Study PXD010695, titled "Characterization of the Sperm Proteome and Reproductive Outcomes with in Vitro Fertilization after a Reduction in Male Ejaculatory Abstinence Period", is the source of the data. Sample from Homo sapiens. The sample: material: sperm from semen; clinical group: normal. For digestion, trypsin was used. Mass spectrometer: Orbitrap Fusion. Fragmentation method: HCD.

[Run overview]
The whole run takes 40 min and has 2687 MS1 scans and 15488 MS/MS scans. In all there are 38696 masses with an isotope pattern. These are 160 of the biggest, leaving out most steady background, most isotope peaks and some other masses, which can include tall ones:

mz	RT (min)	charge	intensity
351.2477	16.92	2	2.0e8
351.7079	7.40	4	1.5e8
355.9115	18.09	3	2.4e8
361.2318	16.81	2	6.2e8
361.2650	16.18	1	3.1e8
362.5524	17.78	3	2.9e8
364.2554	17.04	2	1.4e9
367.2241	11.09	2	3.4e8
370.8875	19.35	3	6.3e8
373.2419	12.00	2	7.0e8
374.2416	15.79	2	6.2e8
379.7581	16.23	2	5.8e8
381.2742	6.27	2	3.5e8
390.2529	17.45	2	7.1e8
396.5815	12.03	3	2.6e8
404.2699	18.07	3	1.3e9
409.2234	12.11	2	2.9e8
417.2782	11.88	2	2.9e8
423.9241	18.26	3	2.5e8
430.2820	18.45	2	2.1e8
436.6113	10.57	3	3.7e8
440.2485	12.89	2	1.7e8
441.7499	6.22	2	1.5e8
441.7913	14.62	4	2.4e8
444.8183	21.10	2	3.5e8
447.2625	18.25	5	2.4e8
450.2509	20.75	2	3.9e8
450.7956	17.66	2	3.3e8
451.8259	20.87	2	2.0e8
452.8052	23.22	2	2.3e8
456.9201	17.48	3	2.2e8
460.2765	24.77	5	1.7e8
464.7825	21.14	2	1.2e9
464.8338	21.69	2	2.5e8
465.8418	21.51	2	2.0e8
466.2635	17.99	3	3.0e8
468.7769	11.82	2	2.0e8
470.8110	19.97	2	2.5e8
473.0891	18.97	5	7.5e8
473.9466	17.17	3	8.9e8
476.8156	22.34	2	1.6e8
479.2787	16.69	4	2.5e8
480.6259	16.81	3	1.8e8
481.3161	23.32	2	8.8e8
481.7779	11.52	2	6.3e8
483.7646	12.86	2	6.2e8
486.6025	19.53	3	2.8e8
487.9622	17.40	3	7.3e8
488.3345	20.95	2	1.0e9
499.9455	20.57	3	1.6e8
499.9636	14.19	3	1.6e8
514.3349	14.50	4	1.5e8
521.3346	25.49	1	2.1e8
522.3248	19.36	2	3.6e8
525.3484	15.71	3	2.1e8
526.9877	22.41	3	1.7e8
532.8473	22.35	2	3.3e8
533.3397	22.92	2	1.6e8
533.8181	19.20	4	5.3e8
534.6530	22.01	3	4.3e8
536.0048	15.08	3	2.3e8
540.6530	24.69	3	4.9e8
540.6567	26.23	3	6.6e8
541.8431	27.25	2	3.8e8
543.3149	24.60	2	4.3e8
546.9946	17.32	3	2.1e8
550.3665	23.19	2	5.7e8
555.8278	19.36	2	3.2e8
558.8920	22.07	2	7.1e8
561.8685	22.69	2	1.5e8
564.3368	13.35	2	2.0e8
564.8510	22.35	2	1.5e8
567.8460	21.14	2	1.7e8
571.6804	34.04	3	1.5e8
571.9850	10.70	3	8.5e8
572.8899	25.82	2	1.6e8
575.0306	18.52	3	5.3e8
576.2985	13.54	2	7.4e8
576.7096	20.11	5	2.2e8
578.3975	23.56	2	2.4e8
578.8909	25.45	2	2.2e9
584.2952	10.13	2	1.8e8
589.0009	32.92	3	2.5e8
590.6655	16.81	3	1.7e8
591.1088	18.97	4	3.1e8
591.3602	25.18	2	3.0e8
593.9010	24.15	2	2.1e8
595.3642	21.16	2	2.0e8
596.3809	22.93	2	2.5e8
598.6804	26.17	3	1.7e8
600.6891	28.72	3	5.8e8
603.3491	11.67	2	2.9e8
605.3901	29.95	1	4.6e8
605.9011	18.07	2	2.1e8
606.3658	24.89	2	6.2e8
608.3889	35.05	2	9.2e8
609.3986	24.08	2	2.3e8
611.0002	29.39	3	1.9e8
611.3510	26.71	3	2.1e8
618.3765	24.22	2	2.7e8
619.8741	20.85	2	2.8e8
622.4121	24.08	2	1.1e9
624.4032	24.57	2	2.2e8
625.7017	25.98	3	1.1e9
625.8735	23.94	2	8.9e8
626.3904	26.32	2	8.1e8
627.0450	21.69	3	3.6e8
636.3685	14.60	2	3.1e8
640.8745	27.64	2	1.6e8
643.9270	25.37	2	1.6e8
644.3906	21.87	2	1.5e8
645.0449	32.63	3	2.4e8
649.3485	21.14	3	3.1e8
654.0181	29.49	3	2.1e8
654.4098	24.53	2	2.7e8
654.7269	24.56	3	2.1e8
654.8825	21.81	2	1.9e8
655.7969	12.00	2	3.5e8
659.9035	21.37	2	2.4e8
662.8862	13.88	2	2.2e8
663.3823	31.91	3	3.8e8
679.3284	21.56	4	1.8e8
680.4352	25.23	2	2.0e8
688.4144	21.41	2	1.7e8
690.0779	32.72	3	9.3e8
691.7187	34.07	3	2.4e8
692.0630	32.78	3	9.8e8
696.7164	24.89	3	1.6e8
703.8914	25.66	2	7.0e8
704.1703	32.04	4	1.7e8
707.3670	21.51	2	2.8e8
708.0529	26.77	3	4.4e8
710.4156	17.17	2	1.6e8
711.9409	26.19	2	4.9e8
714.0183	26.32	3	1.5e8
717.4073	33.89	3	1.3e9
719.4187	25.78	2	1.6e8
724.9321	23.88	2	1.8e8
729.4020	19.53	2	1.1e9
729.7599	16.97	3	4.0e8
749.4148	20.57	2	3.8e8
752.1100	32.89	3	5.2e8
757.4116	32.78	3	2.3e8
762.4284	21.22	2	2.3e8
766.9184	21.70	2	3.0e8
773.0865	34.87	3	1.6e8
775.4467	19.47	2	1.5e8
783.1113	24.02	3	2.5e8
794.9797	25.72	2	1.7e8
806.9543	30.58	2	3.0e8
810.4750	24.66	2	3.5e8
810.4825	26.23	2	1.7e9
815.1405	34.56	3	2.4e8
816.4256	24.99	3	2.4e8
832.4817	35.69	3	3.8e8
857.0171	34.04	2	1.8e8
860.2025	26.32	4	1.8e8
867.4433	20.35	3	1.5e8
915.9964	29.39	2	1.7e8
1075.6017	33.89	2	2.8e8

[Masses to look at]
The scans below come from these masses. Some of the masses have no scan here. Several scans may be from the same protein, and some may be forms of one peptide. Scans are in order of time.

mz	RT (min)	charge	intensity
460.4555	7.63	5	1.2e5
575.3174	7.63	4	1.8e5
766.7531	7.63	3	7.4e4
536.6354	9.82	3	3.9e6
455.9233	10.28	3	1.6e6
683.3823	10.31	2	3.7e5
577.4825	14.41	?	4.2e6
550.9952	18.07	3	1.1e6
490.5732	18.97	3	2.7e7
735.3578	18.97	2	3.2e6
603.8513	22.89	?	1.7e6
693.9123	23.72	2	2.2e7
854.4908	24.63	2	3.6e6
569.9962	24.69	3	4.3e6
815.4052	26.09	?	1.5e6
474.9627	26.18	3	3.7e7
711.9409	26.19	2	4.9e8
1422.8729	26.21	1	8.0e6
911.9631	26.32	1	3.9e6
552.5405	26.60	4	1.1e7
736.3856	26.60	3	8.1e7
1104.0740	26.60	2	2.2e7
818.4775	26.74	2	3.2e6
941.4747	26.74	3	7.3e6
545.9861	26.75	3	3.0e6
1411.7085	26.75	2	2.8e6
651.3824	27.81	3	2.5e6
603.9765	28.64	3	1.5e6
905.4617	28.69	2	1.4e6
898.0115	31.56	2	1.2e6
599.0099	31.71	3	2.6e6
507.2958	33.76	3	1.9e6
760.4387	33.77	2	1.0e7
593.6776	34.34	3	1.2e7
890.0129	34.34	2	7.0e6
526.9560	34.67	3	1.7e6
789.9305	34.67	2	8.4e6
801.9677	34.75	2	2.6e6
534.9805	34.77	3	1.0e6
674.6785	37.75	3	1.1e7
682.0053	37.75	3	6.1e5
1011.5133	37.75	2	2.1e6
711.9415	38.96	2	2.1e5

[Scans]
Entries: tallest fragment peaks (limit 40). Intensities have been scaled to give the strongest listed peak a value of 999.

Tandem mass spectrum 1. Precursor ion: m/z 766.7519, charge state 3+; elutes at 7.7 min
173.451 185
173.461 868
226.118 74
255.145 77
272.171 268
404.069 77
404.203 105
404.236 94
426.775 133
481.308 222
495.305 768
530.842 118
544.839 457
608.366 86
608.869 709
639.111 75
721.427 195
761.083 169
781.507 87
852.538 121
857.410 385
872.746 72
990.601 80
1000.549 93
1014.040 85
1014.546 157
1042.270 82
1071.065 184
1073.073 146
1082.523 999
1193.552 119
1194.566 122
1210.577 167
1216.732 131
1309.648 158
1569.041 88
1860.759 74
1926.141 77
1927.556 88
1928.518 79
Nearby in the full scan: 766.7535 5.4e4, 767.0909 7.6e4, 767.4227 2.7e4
Best hit: [TMT6plex]-K[TMT6plex]GHAHVQPQPSGSQEPR (prob. 0.90)
Labelled peaks: 272.171 -> y2, 857.410 -> y8, 1082.523 -> y10, 1210.577 -> y11, 1309.648 -> y12, 781.507 -> b3, 852.538 -> b4, 426.775 -> b4++, 495.305 -> b5++, 544.839 -> b6++, 1216.732 -> b7, 608.869 -> b7++, 721.427 -> b9++, 1014.040 -> b15++, 255.145 -> y2-NH3, 1193.552 -> y11-NH3, 761.083 -> prec-NH3+++, 226.118 -> internal QP, 1014.546 -> b15++ M+1

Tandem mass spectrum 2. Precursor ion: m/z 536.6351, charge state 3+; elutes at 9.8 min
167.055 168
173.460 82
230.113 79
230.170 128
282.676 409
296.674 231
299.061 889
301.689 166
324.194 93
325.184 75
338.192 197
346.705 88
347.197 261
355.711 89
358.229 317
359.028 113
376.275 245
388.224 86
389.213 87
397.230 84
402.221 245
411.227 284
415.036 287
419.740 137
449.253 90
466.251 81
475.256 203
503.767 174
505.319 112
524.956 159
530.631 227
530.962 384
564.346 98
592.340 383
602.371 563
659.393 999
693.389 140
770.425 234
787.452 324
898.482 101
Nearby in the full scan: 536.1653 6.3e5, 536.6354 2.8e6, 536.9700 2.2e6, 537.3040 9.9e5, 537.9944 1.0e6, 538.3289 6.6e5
Best hit: [TMT6plex]-QPHTQQGPEK[TMT6plex] (prob. 0.99)
Labelled peaks: 376.275 -> y1, 505.319 -> y2, 602.371 -> y3, 301.689 -> y3++, 659.393 -> y4, 787.452 -> y5, 358.229 -> b1, 592.340 -> b3, 296.674 -> b3++, 693.389 -> b4, 347.197 -> b4++, 411.227 -> b5++, 475.256 -> b6++, 503.767 -> b7++, 770.425 -> y5-NH3, 898.482 -> y6-NH3, 449.253 -> y6-H2O++, 338.192 -> b4-H2O++, 402.221 -> b5-H2O++, 466.251 -> b6-H2O++, 564.346 -> a3, 530.631 -> prec-H2O+++, 530.962 -> prec-NH3+++, 230.113 -> internal TQ, 230.170 -> intact tag

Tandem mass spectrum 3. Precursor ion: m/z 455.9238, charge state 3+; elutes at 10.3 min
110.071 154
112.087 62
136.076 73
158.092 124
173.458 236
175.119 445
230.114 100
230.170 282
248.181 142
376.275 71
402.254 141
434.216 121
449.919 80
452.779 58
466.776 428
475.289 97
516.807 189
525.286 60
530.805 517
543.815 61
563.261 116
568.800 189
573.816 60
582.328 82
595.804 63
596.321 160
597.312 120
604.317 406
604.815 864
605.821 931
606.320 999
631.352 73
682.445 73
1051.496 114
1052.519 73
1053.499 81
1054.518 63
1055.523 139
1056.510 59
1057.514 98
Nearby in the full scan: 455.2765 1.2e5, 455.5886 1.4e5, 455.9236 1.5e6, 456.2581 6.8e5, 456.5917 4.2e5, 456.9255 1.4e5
Best hit: [TMT6plex]-SK[TMT6plex]EEQMR (prob. 0.99)
Labelled peaks: 175.119 -> y1, 434.216 -> y3, 563.261 -> y4, 525.286 -> y6++, 402.254 -> b3++, 466.776 -> b4++, 530.805 -> b5++, 596.321 -> b6++, 158.092 -> y1-NH3, 449.919 -> prec-H2O+++, 112.087 -> immonium R-NH3, 230.170 -> intact tag

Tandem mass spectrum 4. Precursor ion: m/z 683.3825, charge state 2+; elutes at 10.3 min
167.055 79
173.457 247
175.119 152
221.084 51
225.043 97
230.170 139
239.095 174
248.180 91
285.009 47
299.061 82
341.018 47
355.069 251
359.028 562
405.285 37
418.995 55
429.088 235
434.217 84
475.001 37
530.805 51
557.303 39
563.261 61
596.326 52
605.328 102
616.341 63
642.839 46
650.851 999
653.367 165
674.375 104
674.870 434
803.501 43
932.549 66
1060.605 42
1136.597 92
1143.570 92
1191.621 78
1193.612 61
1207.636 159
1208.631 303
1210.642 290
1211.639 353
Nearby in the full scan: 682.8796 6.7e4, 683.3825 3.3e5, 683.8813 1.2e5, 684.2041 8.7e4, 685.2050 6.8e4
Same neutral mass as scan 3, at another charge and at about the same time. Recurring here: that scan's b5++, b6++, y1, y3 and y4.
Best hit: [TMT6plex]-SK[TMT6plex]EEQMR (prob. 0.98)
Labelled peaks: 175.119 -> y1, 434.217 -> y3, 563.261 -> y4, 803.501 -> b3, 932.549 -> b4, 1060.605 -> b5, 530.805 -> b5++, 596.326 -> b6++, 674.375 -> prec-H2O++, 674.870 -> prec-NH3++, 230.170 -> intact tag

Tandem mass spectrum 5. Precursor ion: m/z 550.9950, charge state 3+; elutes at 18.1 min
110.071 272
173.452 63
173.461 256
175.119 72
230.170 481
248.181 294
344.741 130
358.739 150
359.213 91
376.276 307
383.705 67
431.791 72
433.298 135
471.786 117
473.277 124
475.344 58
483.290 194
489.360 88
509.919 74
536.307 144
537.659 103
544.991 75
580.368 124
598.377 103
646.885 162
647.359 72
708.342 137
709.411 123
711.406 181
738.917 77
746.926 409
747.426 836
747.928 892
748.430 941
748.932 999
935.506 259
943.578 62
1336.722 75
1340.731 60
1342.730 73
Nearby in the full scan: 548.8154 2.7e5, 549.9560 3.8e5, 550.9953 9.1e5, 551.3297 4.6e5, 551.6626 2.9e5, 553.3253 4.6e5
Best hit: [TMT6plex]-EK[TMT6plex]PEEFGK[TMT6plex] (prob. 0.99)
Labelled peaks: 376.276 -> y1, 433.298 -> y2, 580.368 -> y3, 709.411 -> y4, 935.506 -> y6, 646.885 -> y7++, 359.213 -> b1, 358.739 -> b2++, 471.786 -> b4++, 536.307 -> b5++, 544.991 -> prec-H2O+++, 230.170 -> intact tag

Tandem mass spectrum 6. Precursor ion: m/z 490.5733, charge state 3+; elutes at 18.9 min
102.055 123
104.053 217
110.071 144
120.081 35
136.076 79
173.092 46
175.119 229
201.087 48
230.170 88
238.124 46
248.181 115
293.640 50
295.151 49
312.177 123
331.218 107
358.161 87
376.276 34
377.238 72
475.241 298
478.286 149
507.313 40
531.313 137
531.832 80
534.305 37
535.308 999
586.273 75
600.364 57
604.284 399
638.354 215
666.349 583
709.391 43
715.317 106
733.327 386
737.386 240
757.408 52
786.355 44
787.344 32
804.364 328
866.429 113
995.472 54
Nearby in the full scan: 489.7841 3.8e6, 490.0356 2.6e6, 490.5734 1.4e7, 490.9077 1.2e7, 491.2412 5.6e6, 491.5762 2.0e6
Best hit: [TMT6plex]-TFGMAEEYHR (prob. 0.99)
Labelled peaks: 175.119 -> y1, 312.177 -> y2, 475.241 -> y3, 238.124 -> y3++, 604.284 -> y4, 733.327 -> y5, 804.364 -> y6, 331.218 -> b1, 478.286 -> b2, 535.308 -> b3, 666.349 -> b4, 737.386 -> b5, 866.429 -> b6, 995.472 -> b7, 295.151 -> y2-NH3, 586.273 -> y4-H2O, 293.640 -> y4-H2O++, 715.317 -> y5-H2O, 358.161 -> y5-H2O++, 786.355 -> y6-H2O, 787.344 -> y6-NH3, 507.313 -> a3, 638.354 -> a4, 709.391 -> a5, 173.092 -> internal AE-CO, 201.087 -> internal AE, 102.055 -> immonium E, 104.053 -> immonium M, 110.071 -> immonium H, 120.081 -> immonium F, 136.076 -> immonium Y, 230.170 -> intact tag

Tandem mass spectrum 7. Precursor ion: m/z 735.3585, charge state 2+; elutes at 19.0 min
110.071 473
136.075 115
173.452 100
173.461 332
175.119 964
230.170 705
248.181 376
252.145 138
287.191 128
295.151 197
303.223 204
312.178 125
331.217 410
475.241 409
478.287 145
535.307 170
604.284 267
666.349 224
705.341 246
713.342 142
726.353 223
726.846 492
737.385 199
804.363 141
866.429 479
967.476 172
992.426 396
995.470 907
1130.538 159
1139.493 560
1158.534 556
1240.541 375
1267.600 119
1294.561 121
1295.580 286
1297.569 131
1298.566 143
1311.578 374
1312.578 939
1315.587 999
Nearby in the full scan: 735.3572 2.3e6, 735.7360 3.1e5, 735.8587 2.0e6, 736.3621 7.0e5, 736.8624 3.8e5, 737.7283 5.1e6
The same neutral mass as scan 6, in a different charge state and at about the same time. The peaks in common include scan 6's b5, b6, b7, y1, y2, y3, y4 and y6.
Best hit: [TMT6plex]-TFGMAEEYHR (prob. 0.99)
Labelled peaks: 175.119 -> y1, 312.178 -> y2, 475.241 -> y3, 604.284 -> y4, 804.363 -> y6, 992.426 -> y8, 1139.493 -> y9, 331.217 -> b1, 478.287 -> b2, 535.307 -> b3, 666.349 -> b4, 737.385 -> b5, 866.429 -> b6, 995.470 -> b7, 1158.534 -> b8, 295.151 -> y2-NH3, 303.223 -> a1, 967.476 -> a7, 1130.538 -> a8, 726.353 -> prec-H2O++, 726.846 -> prec-NH3++, 110.071 -> immonium H, 136.075 -> immonium Y, 230.170 -> intact tag

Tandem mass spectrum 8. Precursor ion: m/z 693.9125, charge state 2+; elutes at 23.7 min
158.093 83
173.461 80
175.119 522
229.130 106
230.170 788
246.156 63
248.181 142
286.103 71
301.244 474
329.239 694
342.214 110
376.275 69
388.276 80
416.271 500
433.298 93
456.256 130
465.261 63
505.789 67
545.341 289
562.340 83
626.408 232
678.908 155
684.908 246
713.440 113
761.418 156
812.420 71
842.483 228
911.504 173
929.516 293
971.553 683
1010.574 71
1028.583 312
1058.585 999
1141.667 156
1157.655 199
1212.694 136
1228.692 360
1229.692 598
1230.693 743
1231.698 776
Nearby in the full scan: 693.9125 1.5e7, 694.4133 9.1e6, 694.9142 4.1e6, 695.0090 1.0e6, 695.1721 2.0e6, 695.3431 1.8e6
Best hit: [TMT6plex]-VSPISESVLAR (prob. 0.99)
Labelled peaks: 175.119 -> y1, 246.156 -> y2, 545.341 -> y5, 761.418 -> y7, 971.553 -> y9, 1058.585 -> y10, 329.239 -> b1, 416.271 -> b2, 626.408 -> b4, 713.440 -> b5, 842.483 -> b6, 929.516 -> b7, 1028.583 -> b8, 1141.667 -> b9, 1212.694 -> b10, 158.093 -> y1-NH3, 229.130 -> y2-NH3, 342.214 -> y3-NH3, 911.504 -> b7-H2O, 1010.574 -> b8-H2O, 301.244 -> a1, 388.276 -> a2, 684.908 -> prec-H2O++, 230.170 -> intact tag

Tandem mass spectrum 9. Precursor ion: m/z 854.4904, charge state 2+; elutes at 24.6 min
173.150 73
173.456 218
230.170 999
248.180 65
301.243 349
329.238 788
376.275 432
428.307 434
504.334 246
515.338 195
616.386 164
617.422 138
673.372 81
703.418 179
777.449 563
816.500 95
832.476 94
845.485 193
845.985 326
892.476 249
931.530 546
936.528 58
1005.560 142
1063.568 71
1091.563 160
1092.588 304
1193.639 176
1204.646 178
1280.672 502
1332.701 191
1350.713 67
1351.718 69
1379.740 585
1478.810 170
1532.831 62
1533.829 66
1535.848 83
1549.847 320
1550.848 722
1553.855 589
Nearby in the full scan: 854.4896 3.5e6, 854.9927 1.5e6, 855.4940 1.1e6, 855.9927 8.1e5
Best hit: [TMT6plex]-VVSTSLDC[Carbamidomethyl]LQK[TMT6plex] (prob. 0.99)
Labelled peaks: 376.275 -> y1, 504.334 -> y2, 617.422 -> y3, 777.449 -> y4, 892.476 -> y5, 1005.560 -> y6, 1092.588 -> y7, 1193.639 -> y8, 1280.672 -> y9, 1379.740 -> y10, 329.238 -> b1, 428.307 -> b2, 515.338 -> b3, 616.386 -> b4, 703.418 -> b5, 816.500 -> b6, 931.530 -> b7, 1091.563 -> b8, 1204.646 -> b9, 1332.701 -> b10, 301.243 -> a1, 1063.568 -> a8, 845.485 -> prec-H2O++, 230.170 -> intact tag, 845.985 -> prec-H2O++ M+1

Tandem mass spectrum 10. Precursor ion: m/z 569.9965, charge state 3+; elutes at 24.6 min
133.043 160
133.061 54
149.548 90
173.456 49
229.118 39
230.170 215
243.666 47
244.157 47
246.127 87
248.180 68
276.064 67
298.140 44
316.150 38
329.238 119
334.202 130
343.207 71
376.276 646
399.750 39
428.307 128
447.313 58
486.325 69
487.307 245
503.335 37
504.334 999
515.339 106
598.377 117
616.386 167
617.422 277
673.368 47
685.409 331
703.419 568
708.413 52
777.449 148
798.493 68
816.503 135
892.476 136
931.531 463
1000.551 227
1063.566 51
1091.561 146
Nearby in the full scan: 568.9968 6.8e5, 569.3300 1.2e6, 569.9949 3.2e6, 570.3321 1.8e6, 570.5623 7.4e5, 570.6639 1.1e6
Same neutral mass as scan 9, at another charge and at about the same time. Recurring here: that scan's b6, b7, b8, y1, y2, y3, y4 and y5.
Best hit: [TMT6plex]-VVSTSLDC[Carbamidomethyl]LQK[TMT6plex] (prob. 0.99)
Labelled peaks: 376.276 -> y1, 504.334 -> y2, 617.422 -> y3, 777.449 -> y4, 892.476 -> y5, 329.238 -> b1, 428.307 -> b2, 515.339 -> b3, 616.386 -> b4, 703.419 -> b5, 816.503 -> b6, 931.531 -> b7, 1091.561 -> b8, 486.325 -> y2-H2O, 487.307 -> y2-NH3, 244.157 -> y2-NH3++, 598.377 -> b4-H2O, 685.409 -> b5-H2O, 798.493 -> b6-H2O, 1063.566 -> a8, 229.118 -> internal LD, 276.064 -> internal DC[Carbamidomethyl], 298.140 -> internal SLD-H2O, 316.150 -> internal SLD, 133.043 -> immonium C(cam), 230.170 -> intact tag

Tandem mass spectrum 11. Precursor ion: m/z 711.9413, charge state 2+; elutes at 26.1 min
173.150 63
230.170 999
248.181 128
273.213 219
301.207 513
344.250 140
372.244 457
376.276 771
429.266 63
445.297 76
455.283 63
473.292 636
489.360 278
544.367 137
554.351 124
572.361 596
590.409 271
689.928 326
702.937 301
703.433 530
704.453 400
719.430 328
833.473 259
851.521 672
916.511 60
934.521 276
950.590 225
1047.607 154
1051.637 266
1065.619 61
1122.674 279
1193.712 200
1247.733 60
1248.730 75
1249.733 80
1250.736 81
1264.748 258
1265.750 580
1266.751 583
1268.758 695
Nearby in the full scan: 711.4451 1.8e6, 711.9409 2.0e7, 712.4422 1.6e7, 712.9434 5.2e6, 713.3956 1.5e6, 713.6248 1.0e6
Best hit: [TMT6plex]-AATVFNTLK[TMT6plex] (prob. 0.99)
Labelled peaks: 376.276 -> y1, 489.360 -> y2, 590.409 -> y3, 704.453 -> y4, 851.521 -> y5, 950.590 -> y6, 1051.637 -> y7, 1122.674 -> y8, 301.207 -> b1, 372.244 -> b2, 473.292 -> b3, 572.361 -> b4, 719.430 -> b5, 833.473 -> b6, 934.521 -> b7, 1047.607 -> b8, 455.283 -> b3-H2O, 554.351 -> b4-H2O, 916.511 -> b7-H2O, 273.213 -> a1, 344.250 -> a2, 445.297 -> a3, 544.367 -> a4, 702.937 -> prec-H2O++, 703.433 -> prec-NH3++, 230.170 -> intact tag

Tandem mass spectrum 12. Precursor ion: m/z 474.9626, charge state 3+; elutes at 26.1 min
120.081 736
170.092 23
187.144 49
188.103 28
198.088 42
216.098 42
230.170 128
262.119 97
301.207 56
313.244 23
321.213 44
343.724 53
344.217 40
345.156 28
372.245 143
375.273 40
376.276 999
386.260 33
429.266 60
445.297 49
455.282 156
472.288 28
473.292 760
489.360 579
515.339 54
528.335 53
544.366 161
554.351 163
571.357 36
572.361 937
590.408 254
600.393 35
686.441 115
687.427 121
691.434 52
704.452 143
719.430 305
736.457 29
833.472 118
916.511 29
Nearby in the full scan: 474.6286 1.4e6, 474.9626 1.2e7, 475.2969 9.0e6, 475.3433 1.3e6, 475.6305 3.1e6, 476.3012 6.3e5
The same neutral mass as scan 11, at another charge and at about the same time. The peaks in common include scan 11's b3, b4, b5, b6, y1, y2, y3 and y4.
Best hit: [TMT6plex]-AATVFNTLK[TMT6plex] (prob. 0.99)
Labelled peaks: 376.276 -> y1, 489.360 -> y2, 590.408 -> y3, 704.452 -> y4, 301.207 -> b1, 372.245 -> b2, 473.292 -> b3, 572.361 -> b4, 719.430 -> b5, 833.472 -> b6, 686.441 -> y4-H2O, 687.427 -> y4-NH3, 343.724 -> y4-H2O++, 344.217 -> y4-NH3++, 455.282 -> b3-H2O, 554.351 -> b4-H2O, 916.511 -> b7-H2O, 445.297 -> a3, 544.366 -> a4, 691.434 -> a5, 188.103 -> internal NT-CO, 198.088 -> internal NT-H2O, 216.098 -> internal NT, 262.119 -> internal FN, 120.081 -> immonium F, 230.170 -> intact tag

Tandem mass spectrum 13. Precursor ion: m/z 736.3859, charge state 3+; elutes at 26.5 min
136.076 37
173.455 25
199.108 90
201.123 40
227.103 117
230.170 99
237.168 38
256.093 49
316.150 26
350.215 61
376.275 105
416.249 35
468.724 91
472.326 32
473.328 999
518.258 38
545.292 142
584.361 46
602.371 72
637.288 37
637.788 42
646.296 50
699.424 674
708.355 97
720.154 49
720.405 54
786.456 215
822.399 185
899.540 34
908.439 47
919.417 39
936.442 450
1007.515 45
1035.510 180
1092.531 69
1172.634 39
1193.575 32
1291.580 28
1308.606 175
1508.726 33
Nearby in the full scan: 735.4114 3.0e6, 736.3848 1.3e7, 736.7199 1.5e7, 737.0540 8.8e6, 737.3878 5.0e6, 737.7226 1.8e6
Best hit: [TMT6plex]-WEYNNVGTDLSPEPK[TMT6plex] (prob. 0.99)
Labelled peaks: 376.275 -> y1, 473.328 -> y2, 237.168 -> y2++, 602.371 -> y3, 699.424 -> y4, 350.215 -> y4++, 786.456 -> y5, 899.540 -> y6, 1172.634 -> y9, 416.249 -> b1, 545.292 -> b2, 708.355 -> b3, 822.399 -> b4, 936.442 -> b5, 1035.510 -> b6, 1092.531 -> b7, 1193.575 -> b8, 1308.606 -> b9, 1508.726 -> b11, 584.361 -> y3-H2O, 919.417 -> b5-NH3, 1291.580 -> b9-NH3, 1007.515 -> a6, 199.108 -> internal PE-CO, 201.123 -> internal LS, 227.103 -> internal PE, 316.150 -> internal DLS, 136.076 -> immonium Y, 230.170 -> intact tag

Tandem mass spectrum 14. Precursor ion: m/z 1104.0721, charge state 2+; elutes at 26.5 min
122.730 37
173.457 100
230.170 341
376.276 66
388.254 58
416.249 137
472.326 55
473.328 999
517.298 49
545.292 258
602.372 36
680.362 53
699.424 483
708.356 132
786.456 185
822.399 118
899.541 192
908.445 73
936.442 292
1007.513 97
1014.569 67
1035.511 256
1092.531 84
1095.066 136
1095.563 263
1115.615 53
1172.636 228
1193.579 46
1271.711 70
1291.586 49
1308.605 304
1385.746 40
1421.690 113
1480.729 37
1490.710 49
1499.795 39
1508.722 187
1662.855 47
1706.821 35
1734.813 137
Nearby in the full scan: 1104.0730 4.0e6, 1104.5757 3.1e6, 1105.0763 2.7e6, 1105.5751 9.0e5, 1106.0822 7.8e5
The same neutral mass as scan 13, in a different charge state and at about the same time. Shared peaks include scan 13's b11, y1, y2, y3, y4, y5, y6 and y9.
Best hit: [TMT6plex]-WEYNNVGTDLSPEPK[TMT6plex] (prob. 0.99)
Labelled peaks: 376.276 -> y1, 473.328 -> y2, 602.372 -> y3, 699.424 -> y4, 786.456 -> y5, 899.541 -> y6, 1014.569 -> y7, 1115.615 -> y8, 1172.636 -> y9, 1271.711 -> y10, 1385.746 -> y11, 1499.795 -> y12, 1662.855 -> y13, 416.249 -> b1, 545.292 -> b2, 708.356 -> b3, 822.399 -> b4, 936.442 -> b5, 1035.511 -> b6, 1092.531 -> b7, 1193.579 -> b8, 1308.605 -> b9, 1421.690 -> b10, 1508.722 -> b11, 1734.813 -> b13, 1291.586 -> b9-NH3, 1490.710 -> b11-H2O, 388.254 -> a1, 517.298 -> a2, 680.362 -> a3, 908.445 -> a5, 1007.513 -> a6, 1480.729 -> a11, 1706.821 -> a13, 1095.066 -> prec-H2O++, 1095.563 -> prec-NH3++, 230.170 -> intact tag

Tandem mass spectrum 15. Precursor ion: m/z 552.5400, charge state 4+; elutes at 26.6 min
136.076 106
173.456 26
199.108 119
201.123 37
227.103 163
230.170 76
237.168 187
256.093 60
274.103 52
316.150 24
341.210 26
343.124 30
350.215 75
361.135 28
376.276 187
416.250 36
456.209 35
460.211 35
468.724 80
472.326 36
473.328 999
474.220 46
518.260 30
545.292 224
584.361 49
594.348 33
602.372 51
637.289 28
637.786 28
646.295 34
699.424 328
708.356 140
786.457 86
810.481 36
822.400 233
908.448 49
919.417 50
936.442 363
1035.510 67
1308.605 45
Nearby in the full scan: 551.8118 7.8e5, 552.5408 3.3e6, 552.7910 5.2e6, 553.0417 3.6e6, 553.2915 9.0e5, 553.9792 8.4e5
Same neutral mass as scan 14, in a different charge state and at about the same time. Shared peaks include scan 14's b5, b6, b9, y1, y2, y3, y4 and y5.
Best hit: [TMT6plex]-WEYNNVGTDLSPEPK[TMT6plex] (prob. 0.99)
Labelled peaks: 376.276 -> y1, 473.328 -> y2, 237.168 -> y2++, 602.372 -> y3, 699.424 -> y4, 350.215 -> y4++, 786.457 -> y5, 416.250 -> b1, 545.292 -> b2, 708.356 -> b3, 822.400 -> b4, 936.442 -> b5, 1035.510 -> b6, 1308.605 -> b9, 584.361 -> y3-H2O, 341.210 -> y4-H2O++, 919.417 -> b5-NH3, 908.448 -> a5, 199.108 -> internal PE-CO, 201.123 -> internal LS, 227.103 -> internal PE, 256.093 -> internal GTD-H2O, 274.103 -> internal GTD, 316.150 -> internal DLS, 136.076 -> immonium Y, 230.170 -> intact tag

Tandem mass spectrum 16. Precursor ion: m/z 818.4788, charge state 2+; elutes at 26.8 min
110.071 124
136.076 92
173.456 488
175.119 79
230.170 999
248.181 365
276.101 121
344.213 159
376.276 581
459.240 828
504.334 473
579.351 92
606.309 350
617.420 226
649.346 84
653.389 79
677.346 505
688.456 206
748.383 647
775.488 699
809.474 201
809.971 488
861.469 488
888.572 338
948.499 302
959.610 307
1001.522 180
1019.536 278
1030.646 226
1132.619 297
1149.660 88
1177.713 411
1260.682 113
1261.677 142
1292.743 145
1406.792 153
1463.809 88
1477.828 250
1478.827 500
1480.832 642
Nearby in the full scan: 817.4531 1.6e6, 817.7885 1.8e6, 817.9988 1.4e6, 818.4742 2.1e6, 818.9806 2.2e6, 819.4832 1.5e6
Best hit: [TMT6plex]-NDFAAISAIQK[TMT6plex] (prob. 0.99)
Labelled peaks: 376.276 -> y1, 504.334 -> y2, 617.420 -> y3, 688.456 -> y4, 775.488 -> y5, 888.572 -> y6, 959.610 -> y7, 1030.646 -> y8, 1177.713 -> y9, 1292.743 -> y10, 344.213 -> b1, 459.240 -> b2, 606.309 -> b3, 677.346 -> b4, 748.383 -> b5, 861.469 -> b6, 948.499 -> b7, 1019.536 -> b8, 1132.619 -> b9, 1260.682 -> b10, 1001.522 -> b8-H2O, 809.474 -> prec-H2O++, 809.971 -> prec-NH3++, 230.170 -> intact tag, 1261.677 -> b10 M+1

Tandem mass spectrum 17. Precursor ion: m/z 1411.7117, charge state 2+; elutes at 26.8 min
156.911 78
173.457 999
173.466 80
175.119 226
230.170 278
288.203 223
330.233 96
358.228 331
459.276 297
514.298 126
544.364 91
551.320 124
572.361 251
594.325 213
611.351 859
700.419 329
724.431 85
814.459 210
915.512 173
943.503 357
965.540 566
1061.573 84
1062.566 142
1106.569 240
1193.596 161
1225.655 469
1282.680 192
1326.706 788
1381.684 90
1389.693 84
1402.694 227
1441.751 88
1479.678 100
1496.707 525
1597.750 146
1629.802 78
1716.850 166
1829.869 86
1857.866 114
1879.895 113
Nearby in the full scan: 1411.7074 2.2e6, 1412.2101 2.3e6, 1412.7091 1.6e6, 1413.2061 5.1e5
Best hit: [TMT6plex]-QTLQNEYSSTDTPYPGSLPPELR (prob. 0.99)
Labelled peaks: 175.119 -> y1, 288.203 -> y2, 514.298 -> y4, 611.351 -> y5, 724.431 -> y6, 965.540 -> y9, 1225.655 -> y11, 1326.706 -> y12, 1629.802 -> y15, 1716.850 -> y16, 1879.895 -> y17, 358.228 -> b1, 459.276 -> b2, 572.361 -> b3, 700.419 -> b4, 814.459 -> b5, 943.503 -> b6, 1106.569 -> b7, 1193.596 -> b8, 1381.684 -> b10, 1496.707 -> b11, 1597.750 -> b12, 1857.866 -> b14, 594.325 -> y5-NH3, 1479.678 -> b11-NH3, 330.233 -> a1, 544.364 -> a3, 915.512 -> a6, 1829.869 -> a14, 1402.694 -> prec-H2O++, 230.170 -> intact tag

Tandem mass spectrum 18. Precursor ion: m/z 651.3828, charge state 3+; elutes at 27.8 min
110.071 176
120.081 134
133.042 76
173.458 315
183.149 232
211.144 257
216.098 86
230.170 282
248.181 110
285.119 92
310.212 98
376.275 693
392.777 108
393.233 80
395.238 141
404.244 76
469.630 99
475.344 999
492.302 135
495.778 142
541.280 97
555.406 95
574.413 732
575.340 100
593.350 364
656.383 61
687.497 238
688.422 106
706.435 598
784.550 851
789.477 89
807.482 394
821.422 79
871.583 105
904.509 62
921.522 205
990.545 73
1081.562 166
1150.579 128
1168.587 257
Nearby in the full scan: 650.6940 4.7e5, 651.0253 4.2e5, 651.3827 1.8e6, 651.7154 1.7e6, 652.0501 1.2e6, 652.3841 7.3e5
Best hit: [TMT6plex]-YVTITNC[Carbamidomethyl]SPLVVK[TMT6plex] (prob. 0.99)
Labelled peaks: 376.275 -> y1, 475.344 -> y2, 574.413 -> y3, 687.497 -> y4, 784.550 -> y5, 392.777 -> y5++, 871.583 -> y6, 393.233 -> b1, 492.302 -> b2, 593.350 -> b3, 706.435 -> b4, 807.482 -> b5, 921.522 -> b6, 1081.562 -> b7, 1168.587 -> b8, 575.340 -> b3-H2O, 688.422 -> b4-H2O, 789.477 -> b5-H2O, 1150.579 -> b8-H2O, 183.149 -> internal PL-CO, 211.144 -> internal PL, 216.098 -> internal TN, 310.212 -> internal PLV, 133.042 -> immonium C(cam), 230.170 -> intact tag

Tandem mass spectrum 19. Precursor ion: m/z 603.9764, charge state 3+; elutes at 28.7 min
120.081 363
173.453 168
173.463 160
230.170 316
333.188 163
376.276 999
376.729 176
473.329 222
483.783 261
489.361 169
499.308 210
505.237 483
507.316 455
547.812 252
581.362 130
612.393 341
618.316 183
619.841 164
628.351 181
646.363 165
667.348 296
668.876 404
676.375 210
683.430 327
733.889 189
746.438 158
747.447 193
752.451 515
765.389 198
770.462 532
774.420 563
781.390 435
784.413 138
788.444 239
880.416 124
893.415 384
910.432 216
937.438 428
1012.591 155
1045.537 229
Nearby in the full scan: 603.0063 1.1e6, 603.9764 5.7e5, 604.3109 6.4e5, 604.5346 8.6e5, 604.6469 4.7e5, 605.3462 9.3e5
Best hit: [TMT6plex]-LDSTQVGDFLGDSAR (prob. 0.99)
Labelled peaks: 333.188 -> y3, 505.237 -> y5, 618.316 -> y6, 765.389 -> y7, 880.416 -> y8, 937.438 -> y9, 646.363 -> b4, 774.420 -> b5, 1045.537 -> b8, 628.351 -> b4-H2O, 120.081 -> immonium F, 230.170 -> intact tag

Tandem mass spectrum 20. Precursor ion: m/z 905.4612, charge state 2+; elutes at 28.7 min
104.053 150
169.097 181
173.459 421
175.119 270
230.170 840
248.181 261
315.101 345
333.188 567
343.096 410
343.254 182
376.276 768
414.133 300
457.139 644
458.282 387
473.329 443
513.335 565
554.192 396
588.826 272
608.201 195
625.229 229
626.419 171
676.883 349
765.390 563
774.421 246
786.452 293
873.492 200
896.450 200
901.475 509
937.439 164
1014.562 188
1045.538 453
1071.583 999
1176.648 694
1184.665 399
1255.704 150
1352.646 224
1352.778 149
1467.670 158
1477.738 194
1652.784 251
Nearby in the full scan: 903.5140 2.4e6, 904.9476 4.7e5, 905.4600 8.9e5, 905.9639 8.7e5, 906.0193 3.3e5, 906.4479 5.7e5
Same neutral mass as scan 19, in a different charge state and at about the same time. Shared peaks include that scan's b5, b8, y3, y7 and y9.
Best hit: [TMT6plex]-LDSTQVGDFLGDSAR (prob. 0.99)
Labelled peaks: 175.119 -> y1, 333.188 -> y3, 765.390 -> y7, 937.439 -> y9, 1352.646 -> y13, 1467.670 -> y14, 343.254 -> b1, 458.282 -> b2, 774.421 -> b5, 873.492 -> b6, 1045.538 -> b8, 1477.738 -> b12, 896.450 -> prec-H2O++, 230.170 -> intact tag

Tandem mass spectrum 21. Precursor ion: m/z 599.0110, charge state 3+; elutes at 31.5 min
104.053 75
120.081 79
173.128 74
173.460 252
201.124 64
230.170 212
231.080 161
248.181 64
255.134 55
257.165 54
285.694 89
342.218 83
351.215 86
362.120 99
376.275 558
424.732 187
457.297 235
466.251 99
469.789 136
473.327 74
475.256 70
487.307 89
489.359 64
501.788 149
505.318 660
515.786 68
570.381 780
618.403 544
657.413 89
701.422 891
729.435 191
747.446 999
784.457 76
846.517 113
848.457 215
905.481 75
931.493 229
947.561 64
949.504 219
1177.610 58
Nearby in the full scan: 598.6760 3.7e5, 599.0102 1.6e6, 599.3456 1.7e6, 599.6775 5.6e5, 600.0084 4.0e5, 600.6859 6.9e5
Best hit: [TMT6plex]-NILMM[Oxidation]TVELEK[TMT6plex] (prob. 0.99)
Labelled peaks: 376.275 -> y1, 505.318 -> y2, 618.403 -> y3, 747.446 -> y4, 846.517 -> y5, 947.561 -> y6, 457.297 -> b2, 570.381 -> b3, 701.422 -> b4, 848.457 -> b5, 949.504 -> b6, 1177.610 -> b8, 487.307 -> y2-H2O, 729.435 -> y4-H2O, 784.457 -> b5-CH4SO, 931.493 -> b6-H2O, 173.128 -> internal TV-CO, 201.124 -> internal TV, 104.053 -> immonium M, 230.170 -> intact tag

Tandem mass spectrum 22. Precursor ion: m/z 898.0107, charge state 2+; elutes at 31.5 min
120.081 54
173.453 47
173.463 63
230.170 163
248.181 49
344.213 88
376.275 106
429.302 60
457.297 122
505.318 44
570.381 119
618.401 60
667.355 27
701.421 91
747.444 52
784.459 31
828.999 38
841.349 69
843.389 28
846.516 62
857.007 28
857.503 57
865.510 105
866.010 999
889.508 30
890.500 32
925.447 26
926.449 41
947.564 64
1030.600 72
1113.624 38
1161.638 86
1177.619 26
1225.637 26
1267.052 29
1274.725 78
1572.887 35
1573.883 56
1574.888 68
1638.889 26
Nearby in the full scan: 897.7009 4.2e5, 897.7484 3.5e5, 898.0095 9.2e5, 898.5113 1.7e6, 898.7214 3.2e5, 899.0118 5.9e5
Same neutral mass as scan 21, in a different charge state and at about the same time. Shared peaks include that scan's b4, b8, y1, y2, y3, y4, y5 and y6.
Best hit: [TMT6plex]-NILMM[Oxidation]TVELEK[TMT6plex] (prob. 0.95)
Labelled peaks: 376.275 -> y1, 505.318 -> y2, 618.401 -> y3, 747.444 -> y4, 846.516 -> y5, 947.564 -> y6, 1225.637 -> y8, 344.213 -> b1, 457.297 -> b2, 570.381 -> b3, 701.421 -> b4, 1177.619 -> b8, 1030.600 -> y7-CH4SO, 1161.638 -> y8-CH4SO, 1274.725 -> y9-CH4SO, 784.459 -> b5-CH4SO, 1113.624 -> b8-CH4SO, 429.302 -> a2, 866.010 -> prec-CH4SO++, 230.170 -> intact tag

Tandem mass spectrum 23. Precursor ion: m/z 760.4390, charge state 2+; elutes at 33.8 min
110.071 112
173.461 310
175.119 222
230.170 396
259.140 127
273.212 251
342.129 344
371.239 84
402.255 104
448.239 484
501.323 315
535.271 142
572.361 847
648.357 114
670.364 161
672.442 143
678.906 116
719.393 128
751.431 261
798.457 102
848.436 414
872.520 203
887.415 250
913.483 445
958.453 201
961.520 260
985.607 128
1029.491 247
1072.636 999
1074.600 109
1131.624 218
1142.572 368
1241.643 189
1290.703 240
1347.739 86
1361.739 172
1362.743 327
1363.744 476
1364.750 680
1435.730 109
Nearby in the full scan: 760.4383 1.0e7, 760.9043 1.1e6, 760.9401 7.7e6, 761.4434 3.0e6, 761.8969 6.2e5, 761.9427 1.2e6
Best hit: [TMT6plex]-W[Dioxidation]SLAEIIGITR (prob. 0.90)
Labelled peaks: 175.119 -> y1, 672.442 -> y6, 872.520 -> y8, 985.607 -> y9, 1072.636 -> y10, 448.239 -> b1, 535.271 -> b2, 648.357 -> b3, 719.393 -> b4, 848.436 -> b5, 961.520 -> b6, 1074.600 -> b7, 1131.624 -> b8, 259.140 -> y2-NH3, 371.239 -> y3-H2O, 751.431 -> prec-H2O++, 230.170 -> intact tag

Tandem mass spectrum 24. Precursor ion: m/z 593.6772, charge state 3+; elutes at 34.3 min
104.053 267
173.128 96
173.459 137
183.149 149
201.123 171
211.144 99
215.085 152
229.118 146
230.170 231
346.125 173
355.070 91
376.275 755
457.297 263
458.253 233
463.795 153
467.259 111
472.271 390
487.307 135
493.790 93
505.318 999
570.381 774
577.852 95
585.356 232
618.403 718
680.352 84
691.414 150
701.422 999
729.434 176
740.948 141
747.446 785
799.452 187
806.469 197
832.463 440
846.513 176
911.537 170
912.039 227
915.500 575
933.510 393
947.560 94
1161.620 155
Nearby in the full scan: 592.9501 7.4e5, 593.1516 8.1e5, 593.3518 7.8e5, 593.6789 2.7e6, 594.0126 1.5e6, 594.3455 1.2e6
Compared with scan 22, this peptide measures about 16.00 Da lighter. Recurring here: that scan's b3, b4, y1, y2, y3, y4, y5 and y6. Moved by the same mass: that scan's b8 to 1161.620.
Best hit: [TMT6plex]-NILMMTVELEK[TMT6plex] (prob. 0.99)
Labelled peaks: 376.275 -> y1, 505.318 -> y2, 618.403 -> y3, 747.446 -> y4, 846.513 -> y5, 947.560 -> y6, 457.297 -> b2, 570.381 -> b3, 701.422 -> b4, 832.463 -> b5, 933.510 -> b6, 1161.620 -> b8, 487.307 -> y2-H2O, 729.434 -> y4-H2O, 915.500 -> b6-H2O, 173.128 -> internal TV-CO, 201.123 -> internal TV, 229.118 -> internal VE, 104.053 -> immonium M, 230.170 -> intact tag

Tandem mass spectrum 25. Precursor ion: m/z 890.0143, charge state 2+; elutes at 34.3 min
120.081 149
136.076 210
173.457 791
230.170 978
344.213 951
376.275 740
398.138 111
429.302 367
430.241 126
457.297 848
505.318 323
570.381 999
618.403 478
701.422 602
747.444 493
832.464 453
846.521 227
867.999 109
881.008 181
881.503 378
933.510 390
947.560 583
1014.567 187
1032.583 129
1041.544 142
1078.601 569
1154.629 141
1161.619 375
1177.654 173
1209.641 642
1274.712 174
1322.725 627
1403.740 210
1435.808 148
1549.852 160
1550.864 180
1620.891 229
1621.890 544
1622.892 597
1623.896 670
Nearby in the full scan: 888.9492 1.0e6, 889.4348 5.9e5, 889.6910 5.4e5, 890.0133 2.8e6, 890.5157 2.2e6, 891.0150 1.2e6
Same neutral mass as scan 24, in a different charge state and at about the same time. Shared peaks include scan 24's b6, b8, y1, y2, y3, y4, y5 and y6.
Best hit: [TMT6plex]-NILMMTVELEK[TMT6plex] (prob. 0.99)
Labelled peaks: 376.275 -> y1, 505.318 -> y2, 618.403 -> y3, 747.444 -> y4, 846.521 -> y5, 947.560 -> y6, 1078.601 -> y7, 1209.641 -> y8, 1322.725 -> y9, 1435.808 -> y10, 344.213 -> b1, 457.297 -> b2, 570.381 -> b3, 701.422 -> b4, 832.464 -> b5, 933.510 -> b6, 1032.583 -> b7, 1161.619 -> b8, 1274.712 -> b9, 1403.740 -> b10, 1014.567 -> b7-H2O, 429.302 -> a2, 881.008 -> prec-H2O++, 881.503 -> prec-NH3++, 230.170 -> intact tag

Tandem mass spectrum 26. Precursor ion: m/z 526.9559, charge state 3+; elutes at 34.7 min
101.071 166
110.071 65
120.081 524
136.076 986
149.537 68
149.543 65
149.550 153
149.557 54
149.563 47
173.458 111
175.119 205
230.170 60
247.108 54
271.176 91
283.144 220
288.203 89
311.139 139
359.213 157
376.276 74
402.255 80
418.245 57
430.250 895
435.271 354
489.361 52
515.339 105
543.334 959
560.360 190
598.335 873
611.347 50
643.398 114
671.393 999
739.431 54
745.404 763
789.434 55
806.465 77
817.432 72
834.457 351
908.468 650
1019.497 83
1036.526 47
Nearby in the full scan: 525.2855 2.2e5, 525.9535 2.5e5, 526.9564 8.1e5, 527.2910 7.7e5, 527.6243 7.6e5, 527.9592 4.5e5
Best hit: [TMT6plex]-EALQYFYFLR (prob. 0.99)
Labelled peaks: 175.119 -> y1, 288.203 -> y2, 435.271 -> y3, 598.335 -> y4, 745.404 -> y5, 908.468 -> y6, 1036.526 -> y7, 359.213 -> b1, 430.250 -> b2, 543.334 -> b3, 671.393 -> b4, 834.457 -> b5, 271.176 -> y2-NH3, 418.245 -> y3-NH3, 1019.497 -> y7-NH3, 817.432 -> b5-NH3, 402.255 -> a2, 515.339 -> a3, 643.398 -> a4, 806.465 -> a5, 283.144 -> internal YF-CO, 311.139 -> internal YF, 101.071 -> immonium Q, 120.081 -> immonium F, 136.076 -> immonium Y, 230.170 -> intact tag

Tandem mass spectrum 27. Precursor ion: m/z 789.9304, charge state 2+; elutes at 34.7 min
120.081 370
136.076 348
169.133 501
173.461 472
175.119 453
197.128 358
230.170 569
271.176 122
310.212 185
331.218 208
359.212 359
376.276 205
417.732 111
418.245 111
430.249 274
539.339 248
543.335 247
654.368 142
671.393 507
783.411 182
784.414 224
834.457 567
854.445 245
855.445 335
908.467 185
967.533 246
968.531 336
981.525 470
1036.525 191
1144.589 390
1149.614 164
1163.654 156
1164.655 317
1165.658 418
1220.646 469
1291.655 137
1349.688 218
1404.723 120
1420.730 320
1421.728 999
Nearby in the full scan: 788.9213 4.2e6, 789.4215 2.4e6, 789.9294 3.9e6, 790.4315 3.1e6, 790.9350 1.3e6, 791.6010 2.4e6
The same neutral mass as scan 26, in a different charge state and at about the same time. Recurring here: scan 26's b1, b2, b3, b4, b5, y1, y6 and y7.
Best hit: [TMT6plex]-EALQYFYFLR (prob. 0.99)
Labelled peaks: 175.119 -> y1, 908.467 -> y6, 1036.525 -> y7, 1149.614 -> y8, 1220.646 -> y9, 359.212 -> b1, 430.249 -> b2, 543.335 -> b3, 671.393 -> b4, 834.457 -> b5, 981.525 -> b6, 1144.589 -> b7, 1291.655 -> b8, 271.176 -> y2-NH3, 418.245 -> y3-NH3, 654.368 -> b4-NH3, 331.218 -> a1, 120.081 -> immonium F, 136.076 -> immonium Y, 230.170 -> intact tag

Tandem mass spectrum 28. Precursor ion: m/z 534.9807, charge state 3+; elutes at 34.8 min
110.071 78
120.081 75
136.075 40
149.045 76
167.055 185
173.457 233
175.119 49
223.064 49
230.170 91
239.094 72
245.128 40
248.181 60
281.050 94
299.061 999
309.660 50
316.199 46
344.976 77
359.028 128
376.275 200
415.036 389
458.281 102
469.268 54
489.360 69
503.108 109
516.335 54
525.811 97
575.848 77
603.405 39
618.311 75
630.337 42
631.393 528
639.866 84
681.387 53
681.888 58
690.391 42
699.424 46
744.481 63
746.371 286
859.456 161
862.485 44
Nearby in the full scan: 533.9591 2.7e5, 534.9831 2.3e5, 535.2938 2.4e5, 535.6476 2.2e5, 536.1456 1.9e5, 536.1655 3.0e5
Best hit: [TMT6plex]-EVC[Carbamidomethyl]QLLPFLVR (prob. 0.99)
Labelled peaks: 175.119 -> y1, 631.393 -> y5, 316.199 -> y5++, 744.481 -> y6, 458.281 -> b2, 618.311 -> b3, 746.371 -> b4, 859.456 -> b5, 120.081 -> immonium F, 230.170 -> intact tag

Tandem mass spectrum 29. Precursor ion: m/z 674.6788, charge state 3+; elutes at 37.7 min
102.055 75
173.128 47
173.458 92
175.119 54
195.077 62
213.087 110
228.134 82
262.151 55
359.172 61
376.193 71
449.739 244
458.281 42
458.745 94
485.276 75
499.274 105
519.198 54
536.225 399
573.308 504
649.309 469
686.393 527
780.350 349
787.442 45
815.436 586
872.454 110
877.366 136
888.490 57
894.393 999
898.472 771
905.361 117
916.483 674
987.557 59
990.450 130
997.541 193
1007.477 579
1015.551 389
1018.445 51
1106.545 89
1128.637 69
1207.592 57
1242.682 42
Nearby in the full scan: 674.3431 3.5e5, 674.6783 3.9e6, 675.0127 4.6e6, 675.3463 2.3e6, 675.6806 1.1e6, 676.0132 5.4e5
Best hit: [TMT6plex]-IDDIETVINMLC[Carbamidomethyl]NSR (prob. 0.99)
Labelled peaks: 175.119 -> y1, 262.151 -> y2, 376.193 -> y3, 536.225 -> y4, 649.309 -> y5, 780.350 -> y6, 894.393 -> y7, 1007.477 -> y8, 1106.545 -> y9, 1207.592 -> y10, 458.281 -> b2, 573.308 -> b3, 686.393 -> b4, 815.436 -> b5, 916.483 -> b6, 1015.551 -> b7, 1128.637 -> b8, 1242.682 -> b9, 519.198 -> y4-NH3, 877.366 -> y7-NH3, 990.450 -> y8-NH3, 898.472 -> b6-H2O, 997.541 -> b7-H2O, 787.442 -> a5, 888.490 -> a6, 987.557 -> a7, 228.134 -> internal IN, 359.172 -> internal INM, 102.055 -> immonium E

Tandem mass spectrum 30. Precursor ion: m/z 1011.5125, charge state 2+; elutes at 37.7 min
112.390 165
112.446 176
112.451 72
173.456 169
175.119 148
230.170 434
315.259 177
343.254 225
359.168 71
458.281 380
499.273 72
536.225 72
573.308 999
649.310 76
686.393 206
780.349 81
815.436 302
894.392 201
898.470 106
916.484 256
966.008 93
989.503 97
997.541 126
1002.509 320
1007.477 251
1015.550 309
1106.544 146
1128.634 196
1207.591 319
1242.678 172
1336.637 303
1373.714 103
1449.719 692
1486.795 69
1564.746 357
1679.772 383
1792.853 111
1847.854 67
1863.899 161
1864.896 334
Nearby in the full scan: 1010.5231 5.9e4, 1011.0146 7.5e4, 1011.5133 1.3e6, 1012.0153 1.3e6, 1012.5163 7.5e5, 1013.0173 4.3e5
Same neutral mass as scan 29, at another charge and at about the same time. The peaks in common include scan 29's y1, y4, y5, y6, y7, y8, y9 and y10.
Best hit: [TMT6plex]-IDDIETVINMLC[Carbamidomethyl]NSR (prob. 0.99)
Labelled peaks: 175.119 -> y1, 536.225 -> y4, 649.310 -> y5, 780.349 -> y6, 894.392 -> y7, 1007.477 -> y8, 1106.544 -> y9, 1207.591 -> y10, 1336.637 -> y11, 1449.719 -> y12, 1564.746 -> y13, 1679.772 -> y14, 343.254 -> b1, 458.281 -> b2, 573.308 -> b3, 686.393 -> b4, 815.436 -> b5, 916.484 -> b6, 1015.550 -> b7, 1128.634 -> b8, 1242.678 -> b9, 1373.714 -> b10, 1486.795 -> b11, 359.168 -> y3-NH3, 898.470 -> b6-H2O, 997.541 -> b7-H2O, 315.259 -> a1, 1002.509 -> prec-H2O++, 230.170 -> intact tag

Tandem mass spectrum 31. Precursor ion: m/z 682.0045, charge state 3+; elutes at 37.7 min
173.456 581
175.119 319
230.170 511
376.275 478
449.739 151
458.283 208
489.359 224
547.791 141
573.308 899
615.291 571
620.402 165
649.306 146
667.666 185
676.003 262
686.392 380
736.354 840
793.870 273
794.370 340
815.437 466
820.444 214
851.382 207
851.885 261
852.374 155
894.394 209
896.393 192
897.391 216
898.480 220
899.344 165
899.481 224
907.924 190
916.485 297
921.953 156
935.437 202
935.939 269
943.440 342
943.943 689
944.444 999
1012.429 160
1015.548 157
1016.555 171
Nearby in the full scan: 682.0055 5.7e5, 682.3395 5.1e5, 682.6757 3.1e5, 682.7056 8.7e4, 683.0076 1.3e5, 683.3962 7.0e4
Best hit: unidentified

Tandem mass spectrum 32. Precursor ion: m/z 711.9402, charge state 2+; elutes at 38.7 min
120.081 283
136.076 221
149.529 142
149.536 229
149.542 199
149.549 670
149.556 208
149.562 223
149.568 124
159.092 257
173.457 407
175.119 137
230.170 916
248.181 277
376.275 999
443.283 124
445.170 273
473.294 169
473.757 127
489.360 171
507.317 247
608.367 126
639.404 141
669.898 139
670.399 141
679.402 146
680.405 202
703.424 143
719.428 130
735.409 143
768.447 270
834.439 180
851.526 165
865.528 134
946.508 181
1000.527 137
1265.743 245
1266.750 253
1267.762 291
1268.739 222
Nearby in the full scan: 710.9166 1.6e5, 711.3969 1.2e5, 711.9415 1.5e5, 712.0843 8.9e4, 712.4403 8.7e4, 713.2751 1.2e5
Same neutral mass as scan 12, at another charge, but 13 min later. The peaks in common include scan 12's b3, b5, y1 and y2.
Best hit: [TMT6plex]-AATVFNTLK[TMT6plex] (prob. 0.99)
Labelled peaks: 376.275 -> y1, 489.360 -> y2, 851.526 -> y5, 473.294 -> b3, 719.428 -> b5, 703.424 -> prec-NH3++, 120.081 -> immonium F, 230.170 -> intact tag

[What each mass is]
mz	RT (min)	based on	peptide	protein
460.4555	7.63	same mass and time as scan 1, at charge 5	[TMT6plex]-K[TMT6plex]GHAHVQPQPSGSQEPR	HYDIN
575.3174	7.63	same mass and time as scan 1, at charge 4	[TMT6plex]-K[TMT6plex]GHAHVQPQPSGSQEPR	HYDIN
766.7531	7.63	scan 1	[TMT6plex]-K[TMT6plex]GHAHVQPQPSGSQEPR	HYDIN
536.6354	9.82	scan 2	[TMT6plex]-QPHTQQGPEK[TMT6plex]	LRRC37A2 (or a close relative)
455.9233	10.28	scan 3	[TMT6plex]-SK[TMT6plex]EEQMR	HYDIN
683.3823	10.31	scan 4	[TMT6plex]-SK[TMT6plex]EEQMR	HYDIN
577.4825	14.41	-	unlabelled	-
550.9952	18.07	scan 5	[TMT6plex]-EK[TMT6plex]PEEFGK[TMT6plex]	SPESP1
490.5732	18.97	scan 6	[TMT6plex]-TFGMAEEYHR	NUP93
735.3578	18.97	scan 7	[TMT6plex]-TFGMAEEYHR	NUP93
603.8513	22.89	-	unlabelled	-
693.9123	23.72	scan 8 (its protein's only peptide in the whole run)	[TMT6plex]-VSPISESVLAR	TPTE (rests on one peptide)
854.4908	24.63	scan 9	[TMT6plex]-VVSTSLDC[Carbamidomethyl]LQK[TMT6plex]	ARFGEF2
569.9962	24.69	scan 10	[TMT6plex]-VVSTSLDC[Carbamidomethyl]LQK[TMT6plex]	ARFGEF2
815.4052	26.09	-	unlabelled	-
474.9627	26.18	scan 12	[TMT6plex]-AATVFNTLK[TMT6plex]	SPESP1
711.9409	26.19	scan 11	[TMT6plex]-AATVFNTLK[TMT6plex]	SPESP1
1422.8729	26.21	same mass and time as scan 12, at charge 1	[TMT6plex]-AATVFNTLK[TMT6plex]	SPESP1
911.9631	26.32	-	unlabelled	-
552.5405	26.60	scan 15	[TMT6plex]-WEYNNVGTDLSPEPK[TMT6plex]	LRRC37A2 (or a close relative)
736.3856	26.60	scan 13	[TMT6plex]-WEYNNVGTDLSPEPK[TMT6plex]	LRRC37A2 (or a close relative)
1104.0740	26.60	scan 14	[TMT6plex]-WEYNNVGTDLSPEPK[TMT6plex]	LRRC37A2 (or a close relative)
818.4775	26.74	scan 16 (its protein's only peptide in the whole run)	[TMT6plex]-NDFAAISAIQK[TMT6plex]	KIF9 (rests on one peptide)
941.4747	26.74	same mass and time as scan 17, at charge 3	[TMT6plex]-QTLQNEYSSTDTPYPGSLPPELR	LRRC37A2 (or a close relative)
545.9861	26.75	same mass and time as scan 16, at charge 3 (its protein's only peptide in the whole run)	[TMT6plex]-NDFAAISAIQK[TMT6plex]	KIF9 (rests on one peptide)
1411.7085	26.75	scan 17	[TMT6plex]-QTLQNEYSSTDTPYPGSLPPELR	LRRC37A2 (or a close relative)
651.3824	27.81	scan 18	[TMT6plex]-YVTITNC[Carbamidomethyl]SPLVVK[TMT6plex]	HYDIN
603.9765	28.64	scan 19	[TMT6plex]-LDSTQVGDFLGDSAR	ARFGEF2
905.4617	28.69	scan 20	[TMT6plex]-LDSTQVGDFLGDSAR	ARFGEF2
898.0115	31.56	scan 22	[TMT6plex]-NILMM[Oxidation]TVELEK[TMT6plex]	LRRC37A2 (or a close relative)
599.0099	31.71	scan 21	[TMT6plex]-NILMM[Oxidation]TVELEK[TMT6plex]	LRRC37A2 (or a close relative)
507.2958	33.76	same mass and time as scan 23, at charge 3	[TMT6plex]-W[Dioxidation]SLAEIIGITR	LRRC37A2 (or a close relative)
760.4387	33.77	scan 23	[TMT6plex]-W[Dioxidation]SLAEIIGITR	LRRC37A2 (or a close relative)
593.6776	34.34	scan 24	[TMT6plex]-NILMMTVELEK[TMT6plex]	LRRC37A2 (or a close relative)
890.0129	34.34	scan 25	[TMT6plex]-NILMMTVELEK[TMT6plex]	LRRC37A2 (or a close relative)
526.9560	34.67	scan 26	[TMT6plex]-EALQYFYFLR	NUP93
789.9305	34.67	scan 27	[TMT6plex]-EALQYFYFLR	NUP93
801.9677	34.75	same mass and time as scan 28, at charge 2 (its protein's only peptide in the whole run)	[TMT6plex]-EVC[Carbamidomethyl]QLLPFLVR	NCDN (rests on one peptide)
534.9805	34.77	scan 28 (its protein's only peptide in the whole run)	[TMT6plex]-EVC[Carbamidomethyl]QLLPFLVR	NCDN (rests on one peptide)
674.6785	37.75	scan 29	[TMT6plex]-IDDIETVINMLC[Carbamidomethyl]NSR	SPESP1
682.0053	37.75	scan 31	unlabelled	-
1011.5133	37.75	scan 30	[TMT6plex]-IDDIETVINMLC[Carbamidomethyl]NSR	SPESP1
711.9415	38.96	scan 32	[TMT6plex]-AATVFNTLK[TMT6plex]	SPESP1

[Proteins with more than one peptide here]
- Scans 1, 3, 4 and 18: 3 peptides of Hydrocephalus-inducing protein homolog (HYDIN, Q4G0P3). These scans cover residues 964-980, 1188-1200 and 1912-1918 of its 5121 residues.
- Scans 2, 13, 14, 15, 17, 21, 22, 23, 24 and 25: 5 peptides of Leucine-rich repeat-containing protein 37A2 (LRRC37A2, A6NM11). These scans cover residues 158-168, 178-200, 1007-1017, 1216-1225 and 1445-1459 of its 1700 residues. Each could also come from a close relative.
- Scans 5, 11, 12, 29, 30 and 32: 3 peptides of Sperm equatorial segment protein 1 (SPESP1, Q6UW49). These scans cover residues 209-216, 293-307 and 327-335 of its 350 residues.
- Scans 6, 7, 26 and 27: 2 peptides of Nuclear pore complex protein Nup93 (NUP93, Q8N1F7). These scans cover residues 121-130 and 546-555 of its 819 residues.
- Scans 9, 10, 19 and 20: 2 peptides of Brefeldin A-inhibited guanine nucleotide-exchange protein 2 (ARFGEF2, Q9Y6D5). These scans cover residues 83-93 and 688-702 of its 1785 residues.